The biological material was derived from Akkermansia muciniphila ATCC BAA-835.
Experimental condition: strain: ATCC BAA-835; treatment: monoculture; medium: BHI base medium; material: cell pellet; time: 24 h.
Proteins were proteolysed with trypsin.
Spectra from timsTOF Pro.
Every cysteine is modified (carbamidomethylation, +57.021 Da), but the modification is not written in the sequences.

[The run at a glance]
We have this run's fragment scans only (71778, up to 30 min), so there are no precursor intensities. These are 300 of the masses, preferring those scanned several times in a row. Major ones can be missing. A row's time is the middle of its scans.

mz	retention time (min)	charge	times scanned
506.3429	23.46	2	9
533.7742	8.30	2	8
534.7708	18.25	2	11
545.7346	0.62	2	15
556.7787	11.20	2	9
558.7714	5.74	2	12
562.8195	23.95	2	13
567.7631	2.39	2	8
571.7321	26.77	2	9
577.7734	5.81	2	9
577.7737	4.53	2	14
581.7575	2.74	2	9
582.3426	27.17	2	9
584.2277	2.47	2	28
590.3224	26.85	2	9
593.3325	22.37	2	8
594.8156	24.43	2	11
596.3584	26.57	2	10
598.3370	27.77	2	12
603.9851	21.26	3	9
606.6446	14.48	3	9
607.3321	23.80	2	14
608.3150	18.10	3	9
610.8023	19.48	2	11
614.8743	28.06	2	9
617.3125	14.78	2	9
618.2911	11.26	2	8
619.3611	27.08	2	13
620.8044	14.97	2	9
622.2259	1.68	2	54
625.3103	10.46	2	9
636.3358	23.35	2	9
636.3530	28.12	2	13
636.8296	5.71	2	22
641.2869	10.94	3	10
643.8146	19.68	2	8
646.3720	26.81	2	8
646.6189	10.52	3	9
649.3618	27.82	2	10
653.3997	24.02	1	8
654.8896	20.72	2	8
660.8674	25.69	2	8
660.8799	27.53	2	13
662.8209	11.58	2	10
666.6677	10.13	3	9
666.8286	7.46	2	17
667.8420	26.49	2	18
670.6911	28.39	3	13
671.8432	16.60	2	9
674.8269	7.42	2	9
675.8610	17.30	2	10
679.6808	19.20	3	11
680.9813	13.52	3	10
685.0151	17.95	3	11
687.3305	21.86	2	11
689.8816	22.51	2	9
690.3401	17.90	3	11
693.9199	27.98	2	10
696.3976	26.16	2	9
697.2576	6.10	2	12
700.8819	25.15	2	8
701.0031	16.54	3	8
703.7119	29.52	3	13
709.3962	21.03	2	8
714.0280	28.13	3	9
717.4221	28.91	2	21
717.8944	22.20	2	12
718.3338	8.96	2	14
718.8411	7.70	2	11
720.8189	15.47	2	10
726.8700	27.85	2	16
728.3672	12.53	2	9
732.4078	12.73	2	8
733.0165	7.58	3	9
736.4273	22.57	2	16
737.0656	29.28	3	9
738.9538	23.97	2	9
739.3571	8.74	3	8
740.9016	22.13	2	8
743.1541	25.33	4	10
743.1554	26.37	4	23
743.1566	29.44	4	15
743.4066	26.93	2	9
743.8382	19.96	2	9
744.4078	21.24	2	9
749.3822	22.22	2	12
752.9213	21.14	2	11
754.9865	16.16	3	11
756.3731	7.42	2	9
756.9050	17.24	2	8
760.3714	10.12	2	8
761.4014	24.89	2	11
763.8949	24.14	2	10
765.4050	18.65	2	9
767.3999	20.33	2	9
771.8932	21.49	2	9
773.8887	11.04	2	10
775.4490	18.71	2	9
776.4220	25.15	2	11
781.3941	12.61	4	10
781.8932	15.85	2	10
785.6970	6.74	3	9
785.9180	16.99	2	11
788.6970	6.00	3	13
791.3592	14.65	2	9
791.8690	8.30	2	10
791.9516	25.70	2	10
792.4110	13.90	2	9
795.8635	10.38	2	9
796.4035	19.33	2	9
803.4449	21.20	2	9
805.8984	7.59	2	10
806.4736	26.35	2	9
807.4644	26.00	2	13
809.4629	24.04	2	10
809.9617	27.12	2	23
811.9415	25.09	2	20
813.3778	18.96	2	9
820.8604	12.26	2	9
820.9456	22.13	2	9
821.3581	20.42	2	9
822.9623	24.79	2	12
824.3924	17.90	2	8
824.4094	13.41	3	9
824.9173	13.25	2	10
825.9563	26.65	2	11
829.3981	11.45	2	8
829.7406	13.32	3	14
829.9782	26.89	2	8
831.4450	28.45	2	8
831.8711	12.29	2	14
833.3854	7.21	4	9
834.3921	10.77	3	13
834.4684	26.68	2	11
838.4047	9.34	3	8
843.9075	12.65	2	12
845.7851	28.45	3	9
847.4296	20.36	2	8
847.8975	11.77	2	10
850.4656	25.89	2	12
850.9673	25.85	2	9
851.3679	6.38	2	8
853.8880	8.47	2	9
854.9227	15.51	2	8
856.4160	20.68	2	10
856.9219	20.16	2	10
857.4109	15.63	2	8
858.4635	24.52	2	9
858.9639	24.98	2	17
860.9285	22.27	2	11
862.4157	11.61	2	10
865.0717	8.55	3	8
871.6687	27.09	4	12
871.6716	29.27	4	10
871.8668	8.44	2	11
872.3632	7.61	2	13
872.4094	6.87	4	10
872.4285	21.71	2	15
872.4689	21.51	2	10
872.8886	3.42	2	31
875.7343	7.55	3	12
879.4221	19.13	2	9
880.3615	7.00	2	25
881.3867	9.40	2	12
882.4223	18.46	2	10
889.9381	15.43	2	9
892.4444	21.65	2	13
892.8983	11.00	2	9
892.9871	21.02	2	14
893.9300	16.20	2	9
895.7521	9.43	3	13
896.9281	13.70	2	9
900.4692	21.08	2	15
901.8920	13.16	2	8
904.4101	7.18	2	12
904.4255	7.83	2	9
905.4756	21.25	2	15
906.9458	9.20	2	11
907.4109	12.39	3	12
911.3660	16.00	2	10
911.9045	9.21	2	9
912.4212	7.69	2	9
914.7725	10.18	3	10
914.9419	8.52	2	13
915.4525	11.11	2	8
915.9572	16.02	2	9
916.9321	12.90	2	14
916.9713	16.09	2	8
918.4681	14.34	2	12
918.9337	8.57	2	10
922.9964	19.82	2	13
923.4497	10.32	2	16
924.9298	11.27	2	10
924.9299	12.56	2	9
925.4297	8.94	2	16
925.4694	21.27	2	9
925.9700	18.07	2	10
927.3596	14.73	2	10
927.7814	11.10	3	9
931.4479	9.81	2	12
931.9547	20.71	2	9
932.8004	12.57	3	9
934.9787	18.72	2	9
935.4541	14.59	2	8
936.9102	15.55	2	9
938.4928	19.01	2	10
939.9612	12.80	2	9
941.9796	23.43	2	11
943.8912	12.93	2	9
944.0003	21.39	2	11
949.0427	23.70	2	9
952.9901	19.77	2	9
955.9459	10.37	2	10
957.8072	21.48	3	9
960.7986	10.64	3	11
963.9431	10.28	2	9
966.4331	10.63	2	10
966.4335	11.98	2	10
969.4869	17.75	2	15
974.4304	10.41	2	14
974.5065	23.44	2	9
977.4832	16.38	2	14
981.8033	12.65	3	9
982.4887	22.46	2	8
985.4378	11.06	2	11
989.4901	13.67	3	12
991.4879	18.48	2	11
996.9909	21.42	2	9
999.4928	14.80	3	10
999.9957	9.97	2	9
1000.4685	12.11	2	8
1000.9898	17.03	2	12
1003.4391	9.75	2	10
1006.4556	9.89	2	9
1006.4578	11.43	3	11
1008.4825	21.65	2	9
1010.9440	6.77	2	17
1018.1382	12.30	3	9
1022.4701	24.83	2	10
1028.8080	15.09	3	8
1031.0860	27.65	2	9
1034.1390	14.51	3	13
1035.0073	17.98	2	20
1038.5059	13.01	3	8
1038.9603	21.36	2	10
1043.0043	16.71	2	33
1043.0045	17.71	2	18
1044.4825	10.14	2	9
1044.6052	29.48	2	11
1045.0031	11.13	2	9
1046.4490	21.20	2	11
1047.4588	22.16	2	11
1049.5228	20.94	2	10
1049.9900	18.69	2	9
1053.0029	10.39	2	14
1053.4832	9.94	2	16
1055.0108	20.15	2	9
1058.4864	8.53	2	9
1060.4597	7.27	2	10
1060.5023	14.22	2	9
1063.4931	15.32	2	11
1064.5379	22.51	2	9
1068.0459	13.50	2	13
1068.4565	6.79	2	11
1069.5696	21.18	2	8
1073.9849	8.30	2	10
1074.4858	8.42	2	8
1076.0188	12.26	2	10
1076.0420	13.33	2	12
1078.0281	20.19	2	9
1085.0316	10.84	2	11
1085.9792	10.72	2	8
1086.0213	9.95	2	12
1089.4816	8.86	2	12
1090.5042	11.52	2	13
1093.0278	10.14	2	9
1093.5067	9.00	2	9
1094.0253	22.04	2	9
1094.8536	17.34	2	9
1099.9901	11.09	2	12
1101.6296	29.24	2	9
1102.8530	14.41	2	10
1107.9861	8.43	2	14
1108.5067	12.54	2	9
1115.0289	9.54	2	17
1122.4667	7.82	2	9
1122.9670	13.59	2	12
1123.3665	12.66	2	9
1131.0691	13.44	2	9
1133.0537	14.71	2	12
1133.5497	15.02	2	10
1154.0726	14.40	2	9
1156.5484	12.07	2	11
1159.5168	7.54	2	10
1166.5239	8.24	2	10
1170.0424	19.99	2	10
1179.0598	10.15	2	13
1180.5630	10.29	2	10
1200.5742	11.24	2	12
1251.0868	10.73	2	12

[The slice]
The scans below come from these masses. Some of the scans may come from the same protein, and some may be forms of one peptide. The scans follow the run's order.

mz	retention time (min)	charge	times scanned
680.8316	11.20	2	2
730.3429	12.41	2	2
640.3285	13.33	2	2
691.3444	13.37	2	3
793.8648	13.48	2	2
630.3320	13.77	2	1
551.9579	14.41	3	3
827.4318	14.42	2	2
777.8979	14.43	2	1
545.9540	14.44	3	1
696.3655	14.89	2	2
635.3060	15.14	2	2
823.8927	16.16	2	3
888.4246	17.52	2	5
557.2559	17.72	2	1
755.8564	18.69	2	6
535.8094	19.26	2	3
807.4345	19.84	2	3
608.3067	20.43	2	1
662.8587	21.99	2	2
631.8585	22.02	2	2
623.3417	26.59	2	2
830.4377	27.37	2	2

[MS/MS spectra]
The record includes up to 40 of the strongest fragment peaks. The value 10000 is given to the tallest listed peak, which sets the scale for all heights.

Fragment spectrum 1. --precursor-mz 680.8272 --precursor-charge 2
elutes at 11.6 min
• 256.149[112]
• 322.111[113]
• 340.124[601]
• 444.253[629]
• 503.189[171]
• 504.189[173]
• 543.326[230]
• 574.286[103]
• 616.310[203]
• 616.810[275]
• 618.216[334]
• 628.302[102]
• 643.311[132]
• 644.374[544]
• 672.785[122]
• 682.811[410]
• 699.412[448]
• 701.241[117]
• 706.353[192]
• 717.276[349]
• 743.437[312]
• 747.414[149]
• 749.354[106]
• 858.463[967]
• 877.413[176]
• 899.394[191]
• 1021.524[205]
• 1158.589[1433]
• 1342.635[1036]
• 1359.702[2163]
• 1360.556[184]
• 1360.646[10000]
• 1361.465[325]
Sequence: SDHYDVTVPTAR, 0.99
Protein: LamG domain-containing protein (Amuc_1989, B2UNT4)
Fragment annotation: y4 at 444.253; y5 at 543.326; y6 at 644.374; y7 at 743.437; y8 at 858.463; y9 at 1021.524; y10 at 1158.589; b3 at 340.124; b4 at 503.189; b5 at 618.216; b6 at 717.276; y11-H2O(2+) at 628.302; b3-H2O at 322.111; b8-H2O at 899.394; precursor at 1360.646

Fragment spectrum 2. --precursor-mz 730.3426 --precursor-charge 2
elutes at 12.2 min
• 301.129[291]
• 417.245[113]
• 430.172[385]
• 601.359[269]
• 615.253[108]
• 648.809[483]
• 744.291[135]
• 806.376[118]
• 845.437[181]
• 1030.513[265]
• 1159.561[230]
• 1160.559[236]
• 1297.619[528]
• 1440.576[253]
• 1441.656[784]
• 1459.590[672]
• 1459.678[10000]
Sequence: YHEGQEDALELR, 0.99
Protein: Homoserine dehydrogenase (Amuc_1964, B2UNR1)
Fragment annotation: y3 at 417.245; y5 at 601.359; y7 at 845.437; y9 at 1030.513; y10 at 1159.561; y11(2+) at 648.809; b2 at 301.129; b3 at 430.172; b5 at 615.253; b6 at 744.291; precursor at 1459.678; y10+i at 1160.559

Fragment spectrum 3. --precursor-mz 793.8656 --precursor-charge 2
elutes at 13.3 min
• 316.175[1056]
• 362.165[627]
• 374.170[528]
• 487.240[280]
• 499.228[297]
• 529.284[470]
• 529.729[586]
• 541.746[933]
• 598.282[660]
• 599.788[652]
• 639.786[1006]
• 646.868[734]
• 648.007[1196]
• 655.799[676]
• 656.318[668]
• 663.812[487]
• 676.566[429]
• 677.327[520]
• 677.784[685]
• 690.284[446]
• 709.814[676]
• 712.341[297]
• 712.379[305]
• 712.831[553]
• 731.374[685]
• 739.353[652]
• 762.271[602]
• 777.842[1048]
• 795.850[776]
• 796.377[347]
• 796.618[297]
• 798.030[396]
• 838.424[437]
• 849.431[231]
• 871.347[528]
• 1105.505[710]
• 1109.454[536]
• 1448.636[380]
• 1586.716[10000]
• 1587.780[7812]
Sequence: YPEYHTGFNPYAK, 0.90
Protein: Homoserine dehydrogenase (Amuc_1964, B2UNR1)
Fragment annotation: y11(2+) at 663.812; y12(2+) at 712.341; b5 at 690.284; b9 at 1109.454; a3 at 362.165

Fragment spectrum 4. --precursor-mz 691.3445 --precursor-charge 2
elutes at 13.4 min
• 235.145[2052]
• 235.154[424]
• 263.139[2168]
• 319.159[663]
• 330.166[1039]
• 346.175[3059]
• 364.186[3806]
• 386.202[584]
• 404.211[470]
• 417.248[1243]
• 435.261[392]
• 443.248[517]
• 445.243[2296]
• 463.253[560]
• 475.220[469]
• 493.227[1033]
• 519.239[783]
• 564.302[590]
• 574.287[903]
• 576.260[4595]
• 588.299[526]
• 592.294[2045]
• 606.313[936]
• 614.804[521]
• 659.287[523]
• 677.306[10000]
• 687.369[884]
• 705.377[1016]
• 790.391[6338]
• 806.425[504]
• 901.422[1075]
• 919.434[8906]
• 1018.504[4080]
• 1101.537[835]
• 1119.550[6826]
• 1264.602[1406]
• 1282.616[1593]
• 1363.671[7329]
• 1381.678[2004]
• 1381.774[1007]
Sequence: VYTVEITGDEQK, 0.99
Protein: Uncharacterized protein (Amuc_0533, B2UP01)
Fragment annotation: y3 at 404.211; y4 at 519.239; y5 at 576.260; y6 at 677.306; y7 at 790.391; y8 at 919.434; y9 at 1018.504; y10 at 1119.550; y11 at 1282.616; b2 at 263.139; b3 at 364.186; b4 at 463.253; b5 at 592.294; b6 at 705.377; b7 at 806.425; y3-H2O at 386.202; y8-H2O at 901.422; y10-H2O at 1101.537; y11-H2O at 1264.602; b3-H2O at 346.175; b4-H2O at 445.243; b5-H2O at 574.287; b6-H2O at 687.369; a2 at 235.145; a4 at 435.261; a5 at 564.302; precursor at 1381.678; int TVE at 330.166; int TVEI at 443.248; int YTVE at 493.227

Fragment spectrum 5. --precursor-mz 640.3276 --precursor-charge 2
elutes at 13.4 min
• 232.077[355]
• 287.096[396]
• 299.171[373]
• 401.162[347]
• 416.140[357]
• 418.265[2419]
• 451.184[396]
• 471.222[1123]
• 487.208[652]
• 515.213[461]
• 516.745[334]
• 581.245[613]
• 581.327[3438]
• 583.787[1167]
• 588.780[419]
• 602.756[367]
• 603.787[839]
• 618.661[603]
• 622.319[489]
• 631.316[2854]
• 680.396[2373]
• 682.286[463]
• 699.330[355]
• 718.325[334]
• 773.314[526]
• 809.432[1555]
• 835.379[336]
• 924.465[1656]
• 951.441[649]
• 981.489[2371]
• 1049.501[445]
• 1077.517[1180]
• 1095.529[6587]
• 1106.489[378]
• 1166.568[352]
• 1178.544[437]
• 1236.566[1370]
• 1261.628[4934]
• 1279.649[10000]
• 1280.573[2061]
Sequence: LANGDEVYGTLK, 0.99
Protein: LamG domain-containing protein (Amuc_1989, B2UNT4)
Fragment annotation: y4 at 418.265; y5 at 581.327; y6 at 680.396; y7 at 809.432; y8 at 924.465; y9 at 981.489; y10 at 1095.529; y11 at 1166.568; y11(2+) at 583.787; b3 at 299.171; b5 at 471.222; b7 at 699.330; y10-H2O at 1077.517; precursor at 1279.649; int NGD at 287.096; int NGDE at 416.140

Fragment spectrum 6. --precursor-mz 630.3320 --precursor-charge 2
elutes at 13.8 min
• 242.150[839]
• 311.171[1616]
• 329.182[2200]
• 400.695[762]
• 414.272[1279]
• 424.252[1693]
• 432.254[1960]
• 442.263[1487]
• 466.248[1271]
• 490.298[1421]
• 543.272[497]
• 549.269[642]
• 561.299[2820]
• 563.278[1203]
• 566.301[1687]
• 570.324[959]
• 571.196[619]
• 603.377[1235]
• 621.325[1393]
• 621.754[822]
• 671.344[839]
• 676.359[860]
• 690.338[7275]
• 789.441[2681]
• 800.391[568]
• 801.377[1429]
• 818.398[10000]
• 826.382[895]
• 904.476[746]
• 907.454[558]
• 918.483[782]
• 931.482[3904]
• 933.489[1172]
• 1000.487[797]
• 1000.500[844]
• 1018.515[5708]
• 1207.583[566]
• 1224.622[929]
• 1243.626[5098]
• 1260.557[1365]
Sequence: GAISLQEEGSIR, 0.99
Protein: LamG domain-containing protein (Amuc_1989, B2UNT4)
Fragment annotation: y4 at 432.254; y5 at 561.299; y6 at 690.338; y7 at 818.398; y8 at 931.482; y8(2+) at 466.248; y9 at 1018.515; y10(2+) at 566.301; b3 at 242.150; b4 at 329.182; b5 at 442.263; b6 at 570.324; y7-H2O at 800.391; y7-NH3 at 801.377; y7-H2O(2+) at 400.695; y9-H2O at 1000.500; b4-H2O at 311.171; b5-H2O at 424.252; a5 at 414.272; precursor-H2O(2+) at 621.325
Looks chimeric with: QGTGEDALTTLR/2 at m/z 631.32, with y4 at 490.298; y5 at 603.377; y7 at 789.441; y8 at 918.483

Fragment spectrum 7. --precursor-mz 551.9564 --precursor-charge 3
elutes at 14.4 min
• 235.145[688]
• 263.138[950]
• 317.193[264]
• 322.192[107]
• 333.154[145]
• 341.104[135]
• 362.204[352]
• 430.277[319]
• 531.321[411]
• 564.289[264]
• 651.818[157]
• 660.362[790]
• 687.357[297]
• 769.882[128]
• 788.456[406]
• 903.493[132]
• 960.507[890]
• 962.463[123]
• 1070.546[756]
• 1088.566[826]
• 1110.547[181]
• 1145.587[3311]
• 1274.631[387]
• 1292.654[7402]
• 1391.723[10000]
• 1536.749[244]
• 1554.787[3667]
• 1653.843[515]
Sequence: VYVFGQGDKETLAAR, 0.99
Protein: Uncharacterized protein (Amuc_0533, B2UP01)
Fragment annotation: y3 at 317.193; y4 at 430.277; y5 at 531.321; y6 at 660.362; y7 at 788.456; y8 at 903.493; y9 at 960.507; y10 at 1088.566; y11 at 1145.587; y12 at 1292.654; y13 at 1391.723; y14 at 1554.787; b2 at 263.138; b3 at 362.204; y10-H2O at 1070.546; y11-H2O(2+) at 564.289; y12-H2O at 1274.631; y13-H2O(2+) at 687.357; a2 at 235.145; precursor at 1653.843; int FGQ at 333.154

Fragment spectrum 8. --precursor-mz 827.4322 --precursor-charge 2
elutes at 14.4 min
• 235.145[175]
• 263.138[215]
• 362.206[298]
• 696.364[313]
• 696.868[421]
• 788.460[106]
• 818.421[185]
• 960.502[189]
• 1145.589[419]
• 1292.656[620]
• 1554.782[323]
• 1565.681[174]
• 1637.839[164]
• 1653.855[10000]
The same neutral mass as scan 7, in a different charge state and at about the same time. Shared peaks include that scan's b2, b3, y7, y9, y11, y12 and y14.
Sequence: VYVFGQGDKETLAAR, 0.90
Protein: Uncharacterized protein (Amuc_0533, B2UP01)
Fragment annotation: y7 at 788.460; y9 at 960.502; y11 at 1145.589; y12 at 1292.656; y13(2+) at 696.364; y14 at 1554.782; b2 at 263.138; b3 at 362.206; a2 at 235.145; precursor-H2O(2+) at 818.421; precursor at 1653.855; y13(2+)+i at 696.868

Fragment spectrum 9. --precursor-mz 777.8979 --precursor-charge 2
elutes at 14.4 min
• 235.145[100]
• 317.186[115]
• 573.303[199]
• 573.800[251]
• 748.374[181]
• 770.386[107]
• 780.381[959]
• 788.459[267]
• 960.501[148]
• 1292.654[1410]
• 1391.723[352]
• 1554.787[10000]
Against scan 7, this peptide measures about 99.07 Da lighter. Recurring here: scan 7's y7, y9, y12 and y13.
Sequence: YVFGQGDKETLAAR, 0.90
Protein: Uncharacterized protein (Amuc_0533, B2UP01)
Fragment annotation: y7 at 788.459; y9 at 960.501; y11(2+) at 573.303; y12 at 1292.654; y13 at 1391.723; a2 at 235.145; precursor at 1554.787; y11(2+)+i at 573.800

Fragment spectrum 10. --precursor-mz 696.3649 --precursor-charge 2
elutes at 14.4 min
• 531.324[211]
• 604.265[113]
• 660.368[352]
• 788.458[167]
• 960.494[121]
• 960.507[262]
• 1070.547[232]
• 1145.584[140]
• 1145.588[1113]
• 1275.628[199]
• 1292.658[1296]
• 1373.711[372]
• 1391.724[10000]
Compared with scan 9, the neutral mass is about 163.07 Da lighter. Recurring here: that scan's y7, y9 and y12.
Sequence: VFGQGDKETLAAR, 0.99
Protein: Uncharacterized protein (Amuc_0533, B2UP01)
Fragment annotation: y5 at 531.324; y6 at 660.368; y7 at 788.458; y9 at 960.507; y11 at 1145.588; y12 at 1292.658; b6 at 604.265; y10-H2O at 1070.547; y12-NH3 at 1275.628; precursor at 1391.724

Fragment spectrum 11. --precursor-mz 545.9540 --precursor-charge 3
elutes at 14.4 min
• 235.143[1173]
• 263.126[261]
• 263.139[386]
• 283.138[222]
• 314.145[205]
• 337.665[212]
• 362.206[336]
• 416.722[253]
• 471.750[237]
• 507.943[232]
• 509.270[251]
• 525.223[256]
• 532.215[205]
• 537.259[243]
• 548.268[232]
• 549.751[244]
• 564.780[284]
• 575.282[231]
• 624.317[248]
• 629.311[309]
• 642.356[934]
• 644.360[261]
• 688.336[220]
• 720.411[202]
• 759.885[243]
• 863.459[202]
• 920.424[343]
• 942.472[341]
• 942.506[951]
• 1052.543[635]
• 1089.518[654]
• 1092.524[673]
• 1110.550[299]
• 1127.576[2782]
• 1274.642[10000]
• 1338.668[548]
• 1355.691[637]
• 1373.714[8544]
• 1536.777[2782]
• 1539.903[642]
Sequence: VYVFGQGDKET(-h2o)LAAR, 0.25 or VYVFGQGDKE(-h2o)TLAAR, 0.10 or VYVFGQGD(-h2o)KETLAAR, 0.05
The peaks do not settle the modification site.
Protein: Uncharacterized protein (Amuc_0533, B2UP01), if the peptide is right
Fragment annotation (top candidate): y6 at 642.356; y9 at 942.506; y9(2+) at 471.750; y11 at 1127.576; y12 at 1274.642; y13 at 1373.714; y14 at 1536.777; b2 at 263.139; b3 at 362.206; b4 at 509.270; y10-H2O at 1052.543; y11-NH3 at 1110.550; y12-NH3(2+) at 629.311; y13-H2O at 1355.691; y14-H2O(2+) at 759.885; a2 at 235.143

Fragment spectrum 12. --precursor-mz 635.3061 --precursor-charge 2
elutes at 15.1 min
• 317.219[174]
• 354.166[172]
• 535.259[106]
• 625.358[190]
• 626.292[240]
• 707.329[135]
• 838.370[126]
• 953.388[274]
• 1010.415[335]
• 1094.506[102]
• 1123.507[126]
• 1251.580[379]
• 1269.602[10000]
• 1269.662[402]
Sequence: RNMGFTMDGLK, 0.90
Protein: Uncharacterized protein (Amuc_0533, B2UP01)
Fragment annotation: y3 at 317.219; b6 at 707.329; b6(2+) at 354.166; b7 at 838.370; b8 at 953.388; b9 at 1010.415; b10 at 1123.507; precursor-H2O(2+) at 626.292; precursor at 1269.602

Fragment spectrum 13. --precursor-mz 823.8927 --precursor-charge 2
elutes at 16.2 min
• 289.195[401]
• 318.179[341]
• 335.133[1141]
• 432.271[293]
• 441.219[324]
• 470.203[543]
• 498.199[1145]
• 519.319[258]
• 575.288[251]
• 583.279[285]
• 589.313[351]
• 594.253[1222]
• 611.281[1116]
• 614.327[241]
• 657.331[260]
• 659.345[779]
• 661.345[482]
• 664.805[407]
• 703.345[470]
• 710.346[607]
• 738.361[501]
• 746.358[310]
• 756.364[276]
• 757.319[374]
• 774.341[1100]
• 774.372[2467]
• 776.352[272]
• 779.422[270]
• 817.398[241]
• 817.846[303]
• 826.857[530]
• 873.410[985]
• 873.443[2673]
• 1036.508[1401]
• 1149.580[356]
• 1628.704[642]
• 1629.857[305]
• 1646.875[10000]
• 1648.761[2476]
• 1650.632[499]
Sequence: GNYYLYVN(deam)GEQVAR, 0.99
Protein: LamG domain-containing protein (Amuc_1989, B2UNT4)
Fragment annotation: y6 at 659.345; y7 at 774.372; y8 at 873.443; y9 at 1036.508; y10 at 1149.580; y10(2+) at 575.288; y12(2+) at 738.361; b3 at 335.133; b4 at 498.199; b5 at 611.281; b6 at 774.341; b7 at 873.410; y7-H2O at 756.364; b5-NH3 at 594.253; b6-NH3 at 757.319; a4 at 470.203

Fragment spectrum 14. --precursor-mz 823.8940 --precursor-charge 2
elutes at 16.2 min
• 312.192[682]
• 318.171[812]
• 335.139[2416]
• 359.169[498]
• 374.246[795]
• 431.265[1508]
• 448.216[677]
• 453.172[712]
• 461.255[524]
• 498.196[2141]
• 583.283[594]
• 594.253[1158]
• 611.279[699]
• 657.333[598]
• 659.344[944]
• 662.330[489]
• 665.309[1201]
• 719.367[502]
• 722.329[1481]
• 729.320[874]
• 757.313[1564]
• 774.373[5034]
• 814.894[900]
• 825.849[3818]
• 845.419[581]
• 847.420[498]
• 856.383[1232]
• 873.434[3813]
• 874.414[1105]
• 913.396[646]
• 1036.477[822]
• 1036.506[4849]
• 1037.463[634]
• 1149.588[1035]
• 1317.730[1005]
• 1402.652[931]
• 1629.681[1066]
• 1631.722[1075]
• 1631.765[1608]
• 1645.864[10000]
The same precursor as scan 13 and at about the same time. Recurring here: that scan's b3, b4, b5, y6, y7, y8, y9 and y10.
Sequence: GNYYLYVN(deam)GEQVAR, 0.90
Protein: LamG domain-containing protein (Amuc_1989, B2UNT4)
Fragment annotation: y6 at 659.344; y7 at 774.373; y8 at 873.434; y9 at 1036.506; y10 at 1149.588; b3 at 335.139; b4 at 498.196; b5 at 611.279; b5-NH3 at 594.253; b6-NH3 at 757.313; b7-NH3 at 856.383; a5 at 583.283; precursor-H2O(2+) at 814.894

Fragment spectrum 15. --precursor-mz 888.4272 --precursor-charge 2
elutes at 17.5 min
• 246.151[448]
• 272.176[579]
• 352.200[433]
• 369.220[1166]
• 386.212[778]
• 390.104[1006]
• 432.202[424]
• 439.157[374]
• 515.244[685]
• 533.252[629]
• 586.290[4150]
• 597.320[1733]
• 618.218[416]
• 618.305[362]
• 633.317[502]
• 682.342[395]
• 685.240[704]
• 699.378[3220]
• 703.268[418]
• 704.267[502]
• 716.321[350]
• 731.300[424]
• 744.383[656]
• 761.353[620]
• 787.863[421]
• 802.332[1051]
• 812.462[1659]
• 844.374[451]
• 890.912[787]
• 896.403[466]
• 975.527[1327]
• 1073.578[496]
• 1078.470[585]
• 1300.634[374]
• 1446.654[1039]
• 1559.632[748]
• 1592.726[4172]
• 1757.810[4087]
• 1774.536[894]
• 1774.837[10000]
Sequence: GSNNTELQTSFPMPPR, 0.90
Protein: LamG domain-containing protein (Amuc_1989, B2UNT4)
Fragment annotation: y2 at 272.176; y3 at 369.220; y5 at 597.320; y6 at 744.383; b7 at 716.321; b8 at 844.374; y3-NH3 at 352.200

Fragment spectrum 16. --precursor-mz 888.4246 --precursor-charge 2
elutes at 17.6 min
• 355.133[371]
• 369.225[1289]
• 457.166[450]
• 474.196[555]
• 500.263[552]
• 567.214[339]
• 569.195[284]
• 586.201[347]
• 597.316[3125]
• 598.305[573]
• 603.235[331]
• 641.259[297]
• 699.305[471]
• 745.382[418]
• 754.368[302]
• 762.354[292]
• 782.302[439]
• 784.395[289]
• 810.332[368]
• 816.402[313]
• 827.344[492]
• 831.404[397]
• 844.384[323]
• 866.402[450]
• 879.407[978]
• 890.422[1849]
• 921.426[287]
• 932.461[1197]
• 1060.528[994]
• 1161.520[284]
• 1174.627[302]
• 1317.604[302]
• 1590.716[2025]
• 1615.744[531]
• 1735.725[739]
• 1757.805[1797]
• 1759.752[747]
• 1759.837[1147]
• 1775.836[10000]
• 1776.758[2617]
Same precursor as scan 15 and at about the same time. Recurring here: scan 15's b8, y3 and y5.
Sequence: GSNNTELQTSFPMPPR, 0.99
Protein: LamG domain-containing protein (Amuc_1989, B2UNT4)
Fragment annotation: y3 at 369.225; y4 at 500.263; y5 at 597.316; y7 at 831.404; y8 at 932.461; y9 at 1060.528; y14(2+) at 816.402; b5 at 474.196; b6 at 603.235; b8 at 844.384; b4-H2O at 355.133; b5-NH3 at 457.166; b6-NH3 at 586.201; b7-NH3 at 699.305; b8-NH3 at 827.344; b11-H2O at 1161.520; precursor-H2O(2+) at 879.407; precursor at 1775.836

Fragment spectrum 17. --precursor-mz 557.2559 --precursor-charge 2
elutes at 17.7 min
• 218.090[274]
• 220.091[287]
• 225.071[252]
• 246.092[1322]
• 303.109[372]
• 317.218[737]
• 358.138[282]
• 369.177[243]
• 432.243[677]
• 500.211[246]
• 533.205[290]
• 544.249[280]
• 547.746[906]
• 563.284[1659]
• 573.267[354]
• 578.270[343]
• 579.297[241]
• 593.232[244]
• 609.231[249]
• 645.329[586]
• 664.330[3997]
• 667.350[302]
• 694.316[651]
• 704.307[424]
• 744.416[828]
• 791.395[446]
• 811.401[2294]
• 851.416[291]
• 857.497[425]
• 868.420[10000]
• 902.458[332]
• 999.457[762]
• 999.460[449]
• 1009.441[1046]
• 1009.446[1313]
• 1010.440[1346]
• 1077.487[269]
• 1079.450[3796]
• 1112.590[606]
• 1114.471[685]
Sequence: NMGFTMDGLK, 0.99
Protein: Uncharacterized protein (Amuc_0533, B2UP01)
Fragment annotation: y3 at 317.218; y4 at 432.243; y5 at 563.284; y6 at 664.330; y7 at 811.401; y8 at 868.420; y9 at 999.460; b2 at 246.092; b3 at 303.109

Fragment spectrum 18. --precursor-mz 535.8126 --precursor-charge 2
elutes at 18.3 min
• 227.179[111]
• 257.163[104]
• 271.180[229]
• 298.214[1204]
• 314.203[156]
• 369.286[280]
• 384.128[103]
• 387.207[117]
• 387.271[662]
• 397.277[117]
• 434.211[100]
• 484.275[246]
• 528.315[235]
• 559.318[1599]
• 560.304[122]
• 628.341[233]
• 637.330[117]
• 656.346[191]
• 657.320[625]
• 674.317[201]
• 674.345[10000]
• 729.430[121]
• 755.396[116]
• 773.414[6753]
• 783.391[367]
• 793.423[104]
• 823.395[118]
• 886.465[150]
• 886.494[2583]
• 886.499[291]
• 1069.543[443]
Sequence: ALLVN(deam)GDVLR, 0.98
Protein: LamG domain-containing protein (Amuc_1989, B2UNT4)
Fragment annotation: y3 at 387.271; y5 at 559.318; y6 at 674.345; y7 at 773.414; y7(2+) at 387.207; y8 at 886.499; b3 at 298.214; b4 at 397.277; y6-NH3 at 657.320; y7-H2O at 755.396; a4 at 369.286

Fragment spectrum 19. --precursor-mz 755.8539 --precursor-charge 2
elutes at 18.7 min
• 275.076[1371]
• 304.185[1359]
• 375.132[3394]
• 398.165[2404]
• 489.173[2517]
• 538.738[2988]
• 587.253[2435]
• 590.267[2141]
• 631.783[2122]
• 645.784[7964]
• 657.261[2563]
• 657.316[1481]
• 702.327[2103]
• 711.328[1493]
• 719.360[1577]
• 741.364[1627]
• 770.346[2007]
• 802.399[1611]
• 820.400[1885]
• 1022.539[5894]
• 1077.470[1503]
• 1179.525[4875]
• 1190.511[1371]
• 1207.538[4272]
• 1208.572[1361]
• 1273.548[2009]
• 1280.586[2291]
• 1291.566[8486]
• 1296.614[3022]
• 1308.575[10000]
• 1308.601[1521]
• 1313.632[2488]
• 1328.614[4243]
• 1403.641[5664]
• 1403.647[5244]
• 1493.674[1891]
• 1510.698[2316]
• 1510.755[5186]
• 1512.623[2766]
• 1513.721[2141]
Sequence: DVCNPAIHNWTIA, 0.99
Protein: Uncharacterized protein (Amuc_0533, B2UP01)
Fragment annotation: y3 at 304.185; y6 at 741.364; y9 at 1022.539; y11 at 1296.614; b3 at 375.132; b4 at 489.173; b6 at 657.261; b7 at 770.346; b11 at 1308.575; b12(2+) at 711.328; b11-H2O(2+) at 645.784; b12-H2O at 1403.647; b12-H2O(2+) at 702.327; a11 at 1280.586; precursor at 1510.698; int PAIHNW at 719.360

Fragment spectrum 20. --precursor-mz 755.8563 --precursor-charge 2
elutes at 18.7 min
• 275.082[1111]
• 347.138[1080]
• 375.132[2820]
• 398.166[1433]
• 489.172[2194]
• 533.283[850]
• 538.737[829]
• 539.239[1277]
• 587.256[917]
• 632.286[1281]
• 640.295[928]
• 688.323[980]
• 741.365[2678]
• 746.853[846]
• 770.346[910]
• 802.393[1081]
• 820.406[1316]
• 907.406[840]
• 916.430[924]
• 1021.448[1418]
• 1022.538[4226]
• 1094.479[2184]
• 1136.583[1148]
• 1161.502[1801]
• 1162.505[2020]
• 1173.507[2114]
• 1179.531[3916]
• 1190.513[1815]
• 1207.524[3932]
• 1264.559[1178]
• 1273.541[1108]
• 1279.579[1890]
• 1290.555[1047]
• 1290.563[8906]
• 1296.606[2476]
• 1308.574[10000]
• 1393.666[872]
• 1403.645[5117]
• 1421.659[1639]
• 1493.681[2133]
Same precursor as scan 19 and at about the same time. The peaks in common include scan 19's b3, b4, b7, b11, y6, y9 and y11.
Sequence: DVCNPAIHNWTIA, 0.99
Protein: Uncharacterized protein (Amuc_0533, B2UP01)
Fragment annotation: y6 at 741.365; y9 at 1022.538; y10 at 1136.583; y11 at 1296.606; b3 at 375.132; b4 at 489.172; b7 at 770.346; b8 at 907.406; b9 at 1021.448; b10 at 1207.524; b11 at 1308.574; b12 at 1421.659; y11-NH3 at 1279.579; y11-NH3(2+) at 640.295; b11-H2O at 1290.563; b12-H2O at 1403.645; a3 at 347.138; a10 at 1179.531; a12 at 1393.666; precursor-H2O(2+) at 746.853; int CN at 275.082; int PAIHN at 533.283

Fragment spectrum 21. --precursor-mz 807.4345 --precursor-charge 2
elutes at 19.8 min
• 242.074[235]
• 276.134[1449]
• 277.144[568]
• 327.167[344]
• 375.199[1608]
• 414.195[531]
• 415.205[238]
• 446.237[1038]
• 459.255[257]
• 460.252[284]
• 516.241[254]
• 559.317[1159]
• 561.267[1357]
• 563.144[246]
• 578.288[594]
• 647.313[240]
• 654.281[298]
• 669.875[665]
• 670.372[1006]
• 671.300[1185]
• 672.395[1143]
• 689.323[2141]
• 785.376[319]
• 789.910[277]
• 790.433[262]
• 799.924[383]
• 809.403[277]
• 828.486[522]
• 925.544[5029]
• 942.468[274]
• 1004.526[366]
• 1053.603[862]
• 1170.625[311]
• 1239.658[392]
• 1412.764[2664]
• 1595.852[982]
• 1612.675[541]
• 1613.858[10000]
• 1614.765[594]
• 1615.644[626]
Sequence: FQVADQPGVIAEIAR, 0.99
Protein: Homoserine dehydrogenase (Amuc_1964, B2UNR1)
Fragment annotation: y5 at 559.317; y6 at 672.395; y8 at 828.486; y9 at 925.544; y10 at 1053.603; y12 at 1239.658; y13(2+) at 669.875; b2 at 276.134; b3 at 375.199; b4 at 446.237; b5 at 561.267; b6 at 689.323; b9 at 942.468; precursor at 1613.858; int QVAD at 414.195; y13(2+)+i at 670.372

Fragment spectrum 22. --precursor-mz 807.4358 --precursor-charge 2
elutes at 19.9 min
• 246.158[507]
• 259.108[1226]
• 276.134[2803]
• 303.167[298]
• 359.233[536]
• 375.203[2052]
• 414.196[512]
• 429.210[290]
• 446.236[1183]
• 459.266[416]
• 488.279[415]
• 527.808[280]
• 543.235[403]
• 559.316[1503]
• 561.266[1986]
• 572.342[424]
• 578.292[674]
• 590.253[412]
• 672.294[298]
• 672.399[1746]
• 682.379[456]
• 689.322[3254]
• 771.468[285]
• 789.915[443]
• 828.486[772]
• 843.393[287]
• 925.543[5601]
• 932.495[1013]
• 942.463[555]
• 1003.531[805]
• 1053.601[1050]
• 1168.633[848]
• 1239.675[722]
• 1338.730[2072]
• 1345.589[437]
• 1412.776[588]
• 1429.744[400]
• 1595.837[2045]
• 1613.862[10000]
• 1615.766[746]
Same precursor as scan 21 and at about the same time. Shared peaks include that scan's b6, b9, y5, y6, y8, y9, y10 and y12.
Sequence: FQVADQPGVIAEIAR, 0.99
Protein: Homoserine dehydrogenase (Amuc_1964, B2UNR1)
Fragment annotation: y2 at 246.158; y3 at 359.233; y4 at 488.279; y5 at 559.316; y6 at 672.399; y7 at 771.468; y8 at 828.486; y9 at 925.543; y10 at 1053.601; y11 at 1168.633; y12 at 1239.675; y13 at 1338.730; b2 at 276.134; b3 at 375.203; b4 at 446.236; b5 at 561.266; b6 at 689.322; b8 at 843.393; b9 at 942.463; b2-NH3 at 259.108; b4-NH3 at 429.210; b6-NH3 at 672.294; precursor at 1613.862; int QVAD at 414.196
Looks chimeric with: ALLANQACSLILNGR/2 at m/z 807.43, with y4 at 459.266; y8 at 932.495; y9 at 1003.531; y13 at 1429.744

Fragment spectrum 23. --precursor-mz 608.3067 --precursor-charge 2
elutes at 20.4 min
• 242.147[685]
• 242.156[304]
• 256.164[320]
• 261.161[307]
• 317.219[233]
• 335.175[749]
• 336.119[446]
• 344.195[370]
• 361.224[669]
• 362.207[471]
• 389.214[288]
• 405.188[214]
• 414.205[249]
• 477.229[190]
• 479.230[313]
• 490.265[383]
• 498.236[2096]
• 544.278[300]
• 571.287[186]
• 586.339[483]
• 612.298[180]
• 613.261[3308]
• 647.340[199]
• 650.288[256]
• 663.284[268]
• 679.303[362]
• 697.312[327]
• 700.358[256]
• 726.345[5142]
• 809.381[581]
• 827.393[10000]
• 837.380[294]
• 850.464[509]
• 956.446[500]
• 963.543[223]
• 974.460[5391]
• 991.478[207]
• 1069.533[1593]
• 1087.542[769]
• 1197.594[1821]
Sequence: GALFTIDYGMK, 0.99
Protein: Uncharacterized protein (Amuc_0533, B2UP01)
Fragment annotation: y3 at 335.175; y4 at 498.236; y5 at 613.261; y6 at 726.345; y7 at 827.393; y7(2+) at 414.205; y8 at 974.460; y9 at 1087.542; y9(2+) at 544.278; b3 at 242.147; b4 at 389.214; b5 at 490.265; y7-H2O at 809.381; y8-H2O at 956.446; y8-NH3(2+) at 479.230; y9-H2O at 1069.533; y10-NH3(2+) at 571.287; b7-H2O at 700.358; a4 at 361.224; int LF at 261.161; int DYG at 336.119; int LFT-H2O at 344.195; int LFT at 362.207; int FTID at 477.229

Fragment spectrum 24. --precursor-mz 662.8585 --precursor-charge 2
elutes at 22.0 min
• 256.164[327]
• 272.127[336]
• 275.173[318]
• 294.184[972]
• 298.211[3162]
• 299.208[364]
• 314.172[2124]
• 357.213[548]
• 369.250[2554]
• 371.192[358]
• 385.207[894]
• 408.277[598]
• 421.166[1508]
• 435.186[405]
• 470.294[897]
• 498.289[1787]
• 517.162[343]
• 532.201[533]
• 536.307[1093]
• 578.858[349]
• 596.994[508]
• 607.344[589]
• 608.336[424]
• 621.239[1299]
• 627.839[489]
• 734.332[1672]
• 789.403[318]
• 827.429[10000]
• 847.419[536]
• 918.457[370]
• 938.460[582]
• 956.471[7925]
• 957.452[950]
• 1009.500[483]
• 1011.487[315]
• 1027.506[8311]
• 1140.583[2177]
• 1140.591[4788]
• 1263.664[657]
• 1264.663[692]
Sequence: ALLAEYGAEIFK, 0.99
Protein: Homoserine dehydrogenase (Amuc_1964, B2UNR1)
Fragment annotation: y2 at 294.184; y4 at 536.307; y5 at 607.344; y7 at 827.429; y8 at 956.471; y9 at 1027.506; y10 at 1140.591; b3 at 298.211; b4 at 369.250; b5 at 498.289; b8 at 789.403; b9 at 918.457; y8-H2O at 938.460; y9-H2O at 1009.500; a5 at 470.294; int LAE at 314.172; int GAEI at 371.192

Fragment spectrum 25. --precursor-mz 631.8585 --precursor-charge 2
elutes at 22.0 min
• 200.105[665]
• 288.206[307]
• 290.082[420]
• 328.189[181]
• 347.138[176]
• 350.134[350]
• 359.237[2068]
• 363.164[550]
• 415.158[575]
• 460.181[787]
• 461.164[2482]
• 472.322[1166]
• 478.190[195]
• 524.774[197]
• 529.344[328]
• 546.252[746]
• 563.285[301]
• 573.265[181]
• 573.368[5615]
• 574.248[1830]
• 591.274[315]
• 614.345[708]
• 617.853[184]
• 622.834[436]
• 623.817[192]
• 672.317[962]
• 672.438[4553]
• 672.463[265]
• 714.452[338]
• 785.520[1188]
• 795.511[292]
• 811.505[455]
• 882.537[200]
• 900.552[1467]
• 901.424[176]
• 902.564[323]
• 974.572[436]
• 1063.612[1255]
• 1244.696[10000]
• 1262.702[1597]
Sequence: QAYDLVTLALR, 0.99
Protein: Homoserine dehydrogenase (Amuc_1964, B2UNR1)
Fragment annotation: y3 at 359.237; y4 at 472.322; y5 at 573.368; y6 at 672.438; y7 at 785.520; y8 at 900.552; y9 at 1063.612; b2 at 200.105; b3 at 363.164; b4 at 478.190; b5 at 591.274; y8-H2O at 882.537; b4-H2O at 460.181; b4-NH3 at 461.164; b5-H2O at 573.265; b5-NH3 at 574.248; precursor at 1262.702; int AYD at 350.134

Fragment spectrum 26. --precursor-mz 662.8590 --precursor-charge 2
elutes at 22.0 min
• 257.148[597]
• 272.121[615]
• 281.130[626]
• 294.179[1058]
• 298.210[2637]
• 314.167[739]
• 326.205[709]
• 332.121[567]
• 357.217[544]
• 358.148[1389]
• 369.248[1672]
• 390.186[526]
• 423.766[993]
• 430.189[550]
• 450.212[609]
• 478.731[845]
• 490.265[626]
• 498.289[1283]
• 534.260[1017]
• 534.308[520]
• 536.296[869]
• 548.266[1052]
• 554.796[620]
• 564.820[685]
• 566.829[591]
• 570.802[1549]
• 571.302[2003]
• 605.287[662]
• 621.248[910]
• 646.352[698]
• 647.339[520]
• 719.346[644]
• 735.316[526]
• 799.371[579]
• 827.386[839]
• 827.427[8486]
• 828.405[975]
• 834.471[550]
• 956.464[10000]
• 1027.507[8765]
The same precursor as scan 24 and at about the same time. Recurring here: scan 24's b3, b4, b5, y2, y4, y7, y8 and y9.
Sequence: ALLAEYGAEIFK, 0.90
Protein: Homoserine dehydrogenase (Amuc_1964, B2UNR1)
Fragment annotation: y2 at 294.179; y4 at 536.296; y7 at 827.427; y8 at 956.464; y8(2+) at 478.731; y9 at 1027.507; y10(2+) at 570.802; b3 at 298.210; b4 at 369.248; b5 at 498.289; y6-H2O at 646.352; y6-NH3 at 647.339; int LAE at 314.167; y10(2+)+i at 571.302

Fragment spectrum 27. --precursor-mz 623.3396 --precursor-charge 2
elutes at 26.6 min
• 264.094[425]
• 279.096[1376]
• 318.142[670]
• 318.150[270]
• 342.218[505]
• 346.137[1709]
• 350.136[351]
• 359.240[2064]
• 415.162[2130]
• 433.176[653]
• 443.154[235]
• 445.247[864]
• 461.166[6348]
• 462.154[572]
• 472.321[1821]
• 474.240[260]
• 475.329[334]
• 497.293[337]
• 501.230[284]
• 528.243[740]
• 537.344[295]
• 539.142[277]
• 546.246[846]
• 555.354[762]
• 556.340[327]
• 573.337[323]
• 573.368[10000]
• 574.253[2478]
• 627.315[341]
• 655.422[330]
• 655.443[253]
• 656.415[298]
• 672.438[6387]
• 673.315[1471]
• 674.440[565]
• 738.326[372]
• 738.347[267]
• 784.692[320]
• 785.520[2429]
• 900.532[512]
Against scan 25, the neutral mass is about 17.04 Da lighter. The peaks in common include scan 25's y3, y4, y5, y6 and y7.
Sequence: (pyro)-QAYDLVTLALR, 0.90
Protein: Homoserine dehydrogenase (Amuc_1964, B2UNR1)
Fragment annotation: y3 at 359.240; y4 at 472.321; y5 at 573.368; y6 at 672.438; y7 at 785.520; b3 at 346.137; b4 at 461.166; b5 at 574.253; b6 at 673.315; y5-H2O at 555.354; y5-NH3 at 556.340; b4-H2O at 443.154; a3 at 318.142; int YD at 279.096

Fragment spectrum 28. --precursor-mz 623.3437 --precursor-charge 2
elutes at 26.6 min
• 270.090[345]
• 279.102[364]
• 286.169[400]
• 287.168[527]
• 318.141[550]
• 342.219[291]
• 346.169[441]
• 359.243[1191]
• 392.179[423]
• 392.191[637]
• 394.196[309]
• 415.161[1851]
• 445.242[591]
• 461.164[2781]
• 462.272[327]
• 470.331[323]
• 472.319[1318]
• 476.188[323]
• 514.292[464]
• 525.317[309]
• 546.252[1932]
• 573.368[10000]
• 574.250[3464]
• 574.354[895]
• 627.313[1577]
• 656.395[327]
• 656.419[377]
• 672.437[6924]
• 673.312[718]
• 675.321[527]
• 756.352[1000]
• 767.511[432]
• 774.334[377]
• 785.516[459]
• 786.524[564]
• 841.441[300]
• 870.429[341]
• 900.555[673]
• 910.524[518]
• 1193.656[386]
Same precursor as scan 27 and at about the same time. Recurring here: that scan's b4, b5, b6, y3, y4, y5, y6 and y7.
Sequence: (pyro)-QAYDLVTLALR, 0.99
Protein: Homoserine dehydrogenase (Amuc_1964, B2UNR1)
Fragment annotation: y3 at 359.243; y4 at 472.319; y5 at 573.368; y6 at 672.437; y7 at 785.516; y8 at 900.555; b4 at 461.164; b5 at 574.250; b6 at 673.312; y3-NH3 at 342.219; y7-H2O at 767.511; b7-H2O at 756.352; b8-NH3 at 870.429; a3 at 318.141; a5 at 546.252; int YDL at 392.179

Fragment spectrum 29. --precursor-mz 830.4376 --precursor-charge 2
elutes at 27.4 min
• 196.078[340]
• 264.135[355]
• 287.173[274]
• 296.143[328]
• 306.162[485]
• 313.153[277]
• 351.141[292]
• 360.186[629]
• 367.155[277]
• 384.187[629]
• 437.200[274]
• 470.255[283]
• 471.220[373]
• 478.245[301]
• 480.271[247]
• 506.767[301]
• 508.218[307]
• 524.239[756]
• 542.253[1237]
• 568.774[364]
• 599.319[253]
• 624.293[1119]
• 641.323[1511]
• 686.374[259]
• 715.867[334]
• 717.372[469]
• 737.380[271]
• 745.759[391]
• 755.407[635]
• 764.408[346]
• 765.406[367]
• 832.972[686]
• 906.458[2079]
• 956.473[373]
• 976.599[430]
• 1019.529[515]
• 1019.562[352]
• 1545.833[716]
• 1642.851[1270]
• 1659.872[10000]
Sequence: NPTASAVISDIITAMR, 0.99
Protein: Homoserine dehydrogenase (Amuc_1964, B2UNR1)
Fragment annotation: y2 at 306.162; y4 at 478.245; y8 at 906.458; y9 at 1019.562; y15 at 1545.833; b3 at 313.153; b4 at 384.187; b5 at 471.220; b6 at 542.253; b7 at 641.323; b10 at 956.473; y15-H2O(2+) at 764.408; b4-NH3 at 367.155; b6-H2O at 524.239; b7-NH3 at 624.293; b8-NH3 at 737.380; precursor at 1659.872

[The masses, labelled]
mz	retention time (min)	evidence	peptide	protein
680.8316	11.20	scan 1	SDHYDVTVPTAR	LamG domain-containing protein (B2UNT4)
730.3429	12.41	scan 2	YHEGQEDALELR	Homoserine dehydrogenase (B2UNR1)
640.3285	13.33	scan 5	LANGDEVYGTLK	LamG domain-containing protein (B2UNT4)
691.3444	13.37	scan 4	VYTVEITGDEQK	Uncharacterized protein (B2UP01)
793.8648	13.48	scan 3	YPEYHTGFNPYAK	Homoserine dehydrogenase (B2UNR1)
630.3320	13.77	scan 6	GAISLQEEGSIR	LamG domain-containing protein (B2UNT4)
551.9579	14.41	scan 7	VYVFGQGDKETLAAR	Uncharacterized protein (B2UP01)
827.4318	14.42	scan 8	VYVFGQGDKETLAAR	Uncharacterized protein (B2UP01)
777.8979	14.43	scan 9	YVFGQGDKETLAAR	Uncharacterized protein (B2UP01)
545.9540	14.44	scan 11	VYVFGQGDKET(-h2o)LAAR (only a guess)	Uncharacterized protein (B2UP01), if the peptide is right
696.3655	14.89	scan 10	VFGQGDKETLAAR	Uncharacterized protein (B2UP01)
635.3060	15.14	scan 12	RNMGFTMDGLK	Uncharacterized protein (B2UP01)
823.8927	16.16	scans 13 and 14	GNYYLYVN(deam)GEQVAR	LamG domain-containing protein (B2UNT4)
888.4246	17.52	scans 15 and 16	GSNNTELQTSFPMPPR	LamG domain-containing protein (B2UNT4)
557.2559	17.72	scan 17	NMGFTMDGLK	Uncharacterized protein (B2UP01)
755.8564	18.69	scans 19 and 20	DVCNPAIHNWTIA	Uncharacterized protein (B2UP01)
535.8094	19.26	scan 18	ALLVN(deam)GDVLR	LamG domain-containing protein (B2UNT4)
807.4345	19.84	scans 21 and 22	FQVADQPGVIAEIAR	Homoserine dehydrogenase (B2UNR1)
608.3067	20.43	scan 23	GALFTIDYGMK	Uncharacterized protein (B2UP01)
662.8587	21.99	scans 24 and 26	ALLAEYGAEIFK	Homoserine dehydrogenase (B2UNR1)
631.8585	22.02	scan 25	QAYDLVTLALR	Homoserine dehydrogenase (B2UNR1)
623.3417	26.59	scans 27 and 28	(pyro)-QAYDLVTLALR	Homoserine dehydrogenase (B2UNR1)
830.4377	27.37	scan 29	NPTASAVISDIITAMR	Homoserine dehydrogenase (B2UNR1)

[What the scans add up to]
- Scans 1, 5, 6, 13, 14, 15, 16 and 18: 6 peptides of LamG domain-containing protein (Amuc_1989, B2UNT4). These scans cover residues 87-98, 164-179, 261-274, 357-378 and 381-392 of its 475 residues.
- Scans 2, 3, 21, 22, 24, 25, 26, 27, 28 and 29: 6 peptides of Homoserine dehydrogenase (Amuc_1964, B2UNR1). These scans cover residues 87-97, 108-119, 256-267, 309-324, 328-340 and 358-372 of its 442 residues.
- Scans 4, 7, 8, 9, 10, 12, 17, 19, 20 and 23: 8 peptides of Uncharacterized protein (Amuc_0533, B2UP01). These scans cover residues 55-66, 93-103, 122-132, 137-151 and 155-167 of its 167 residues. Scan 11 may belong here too.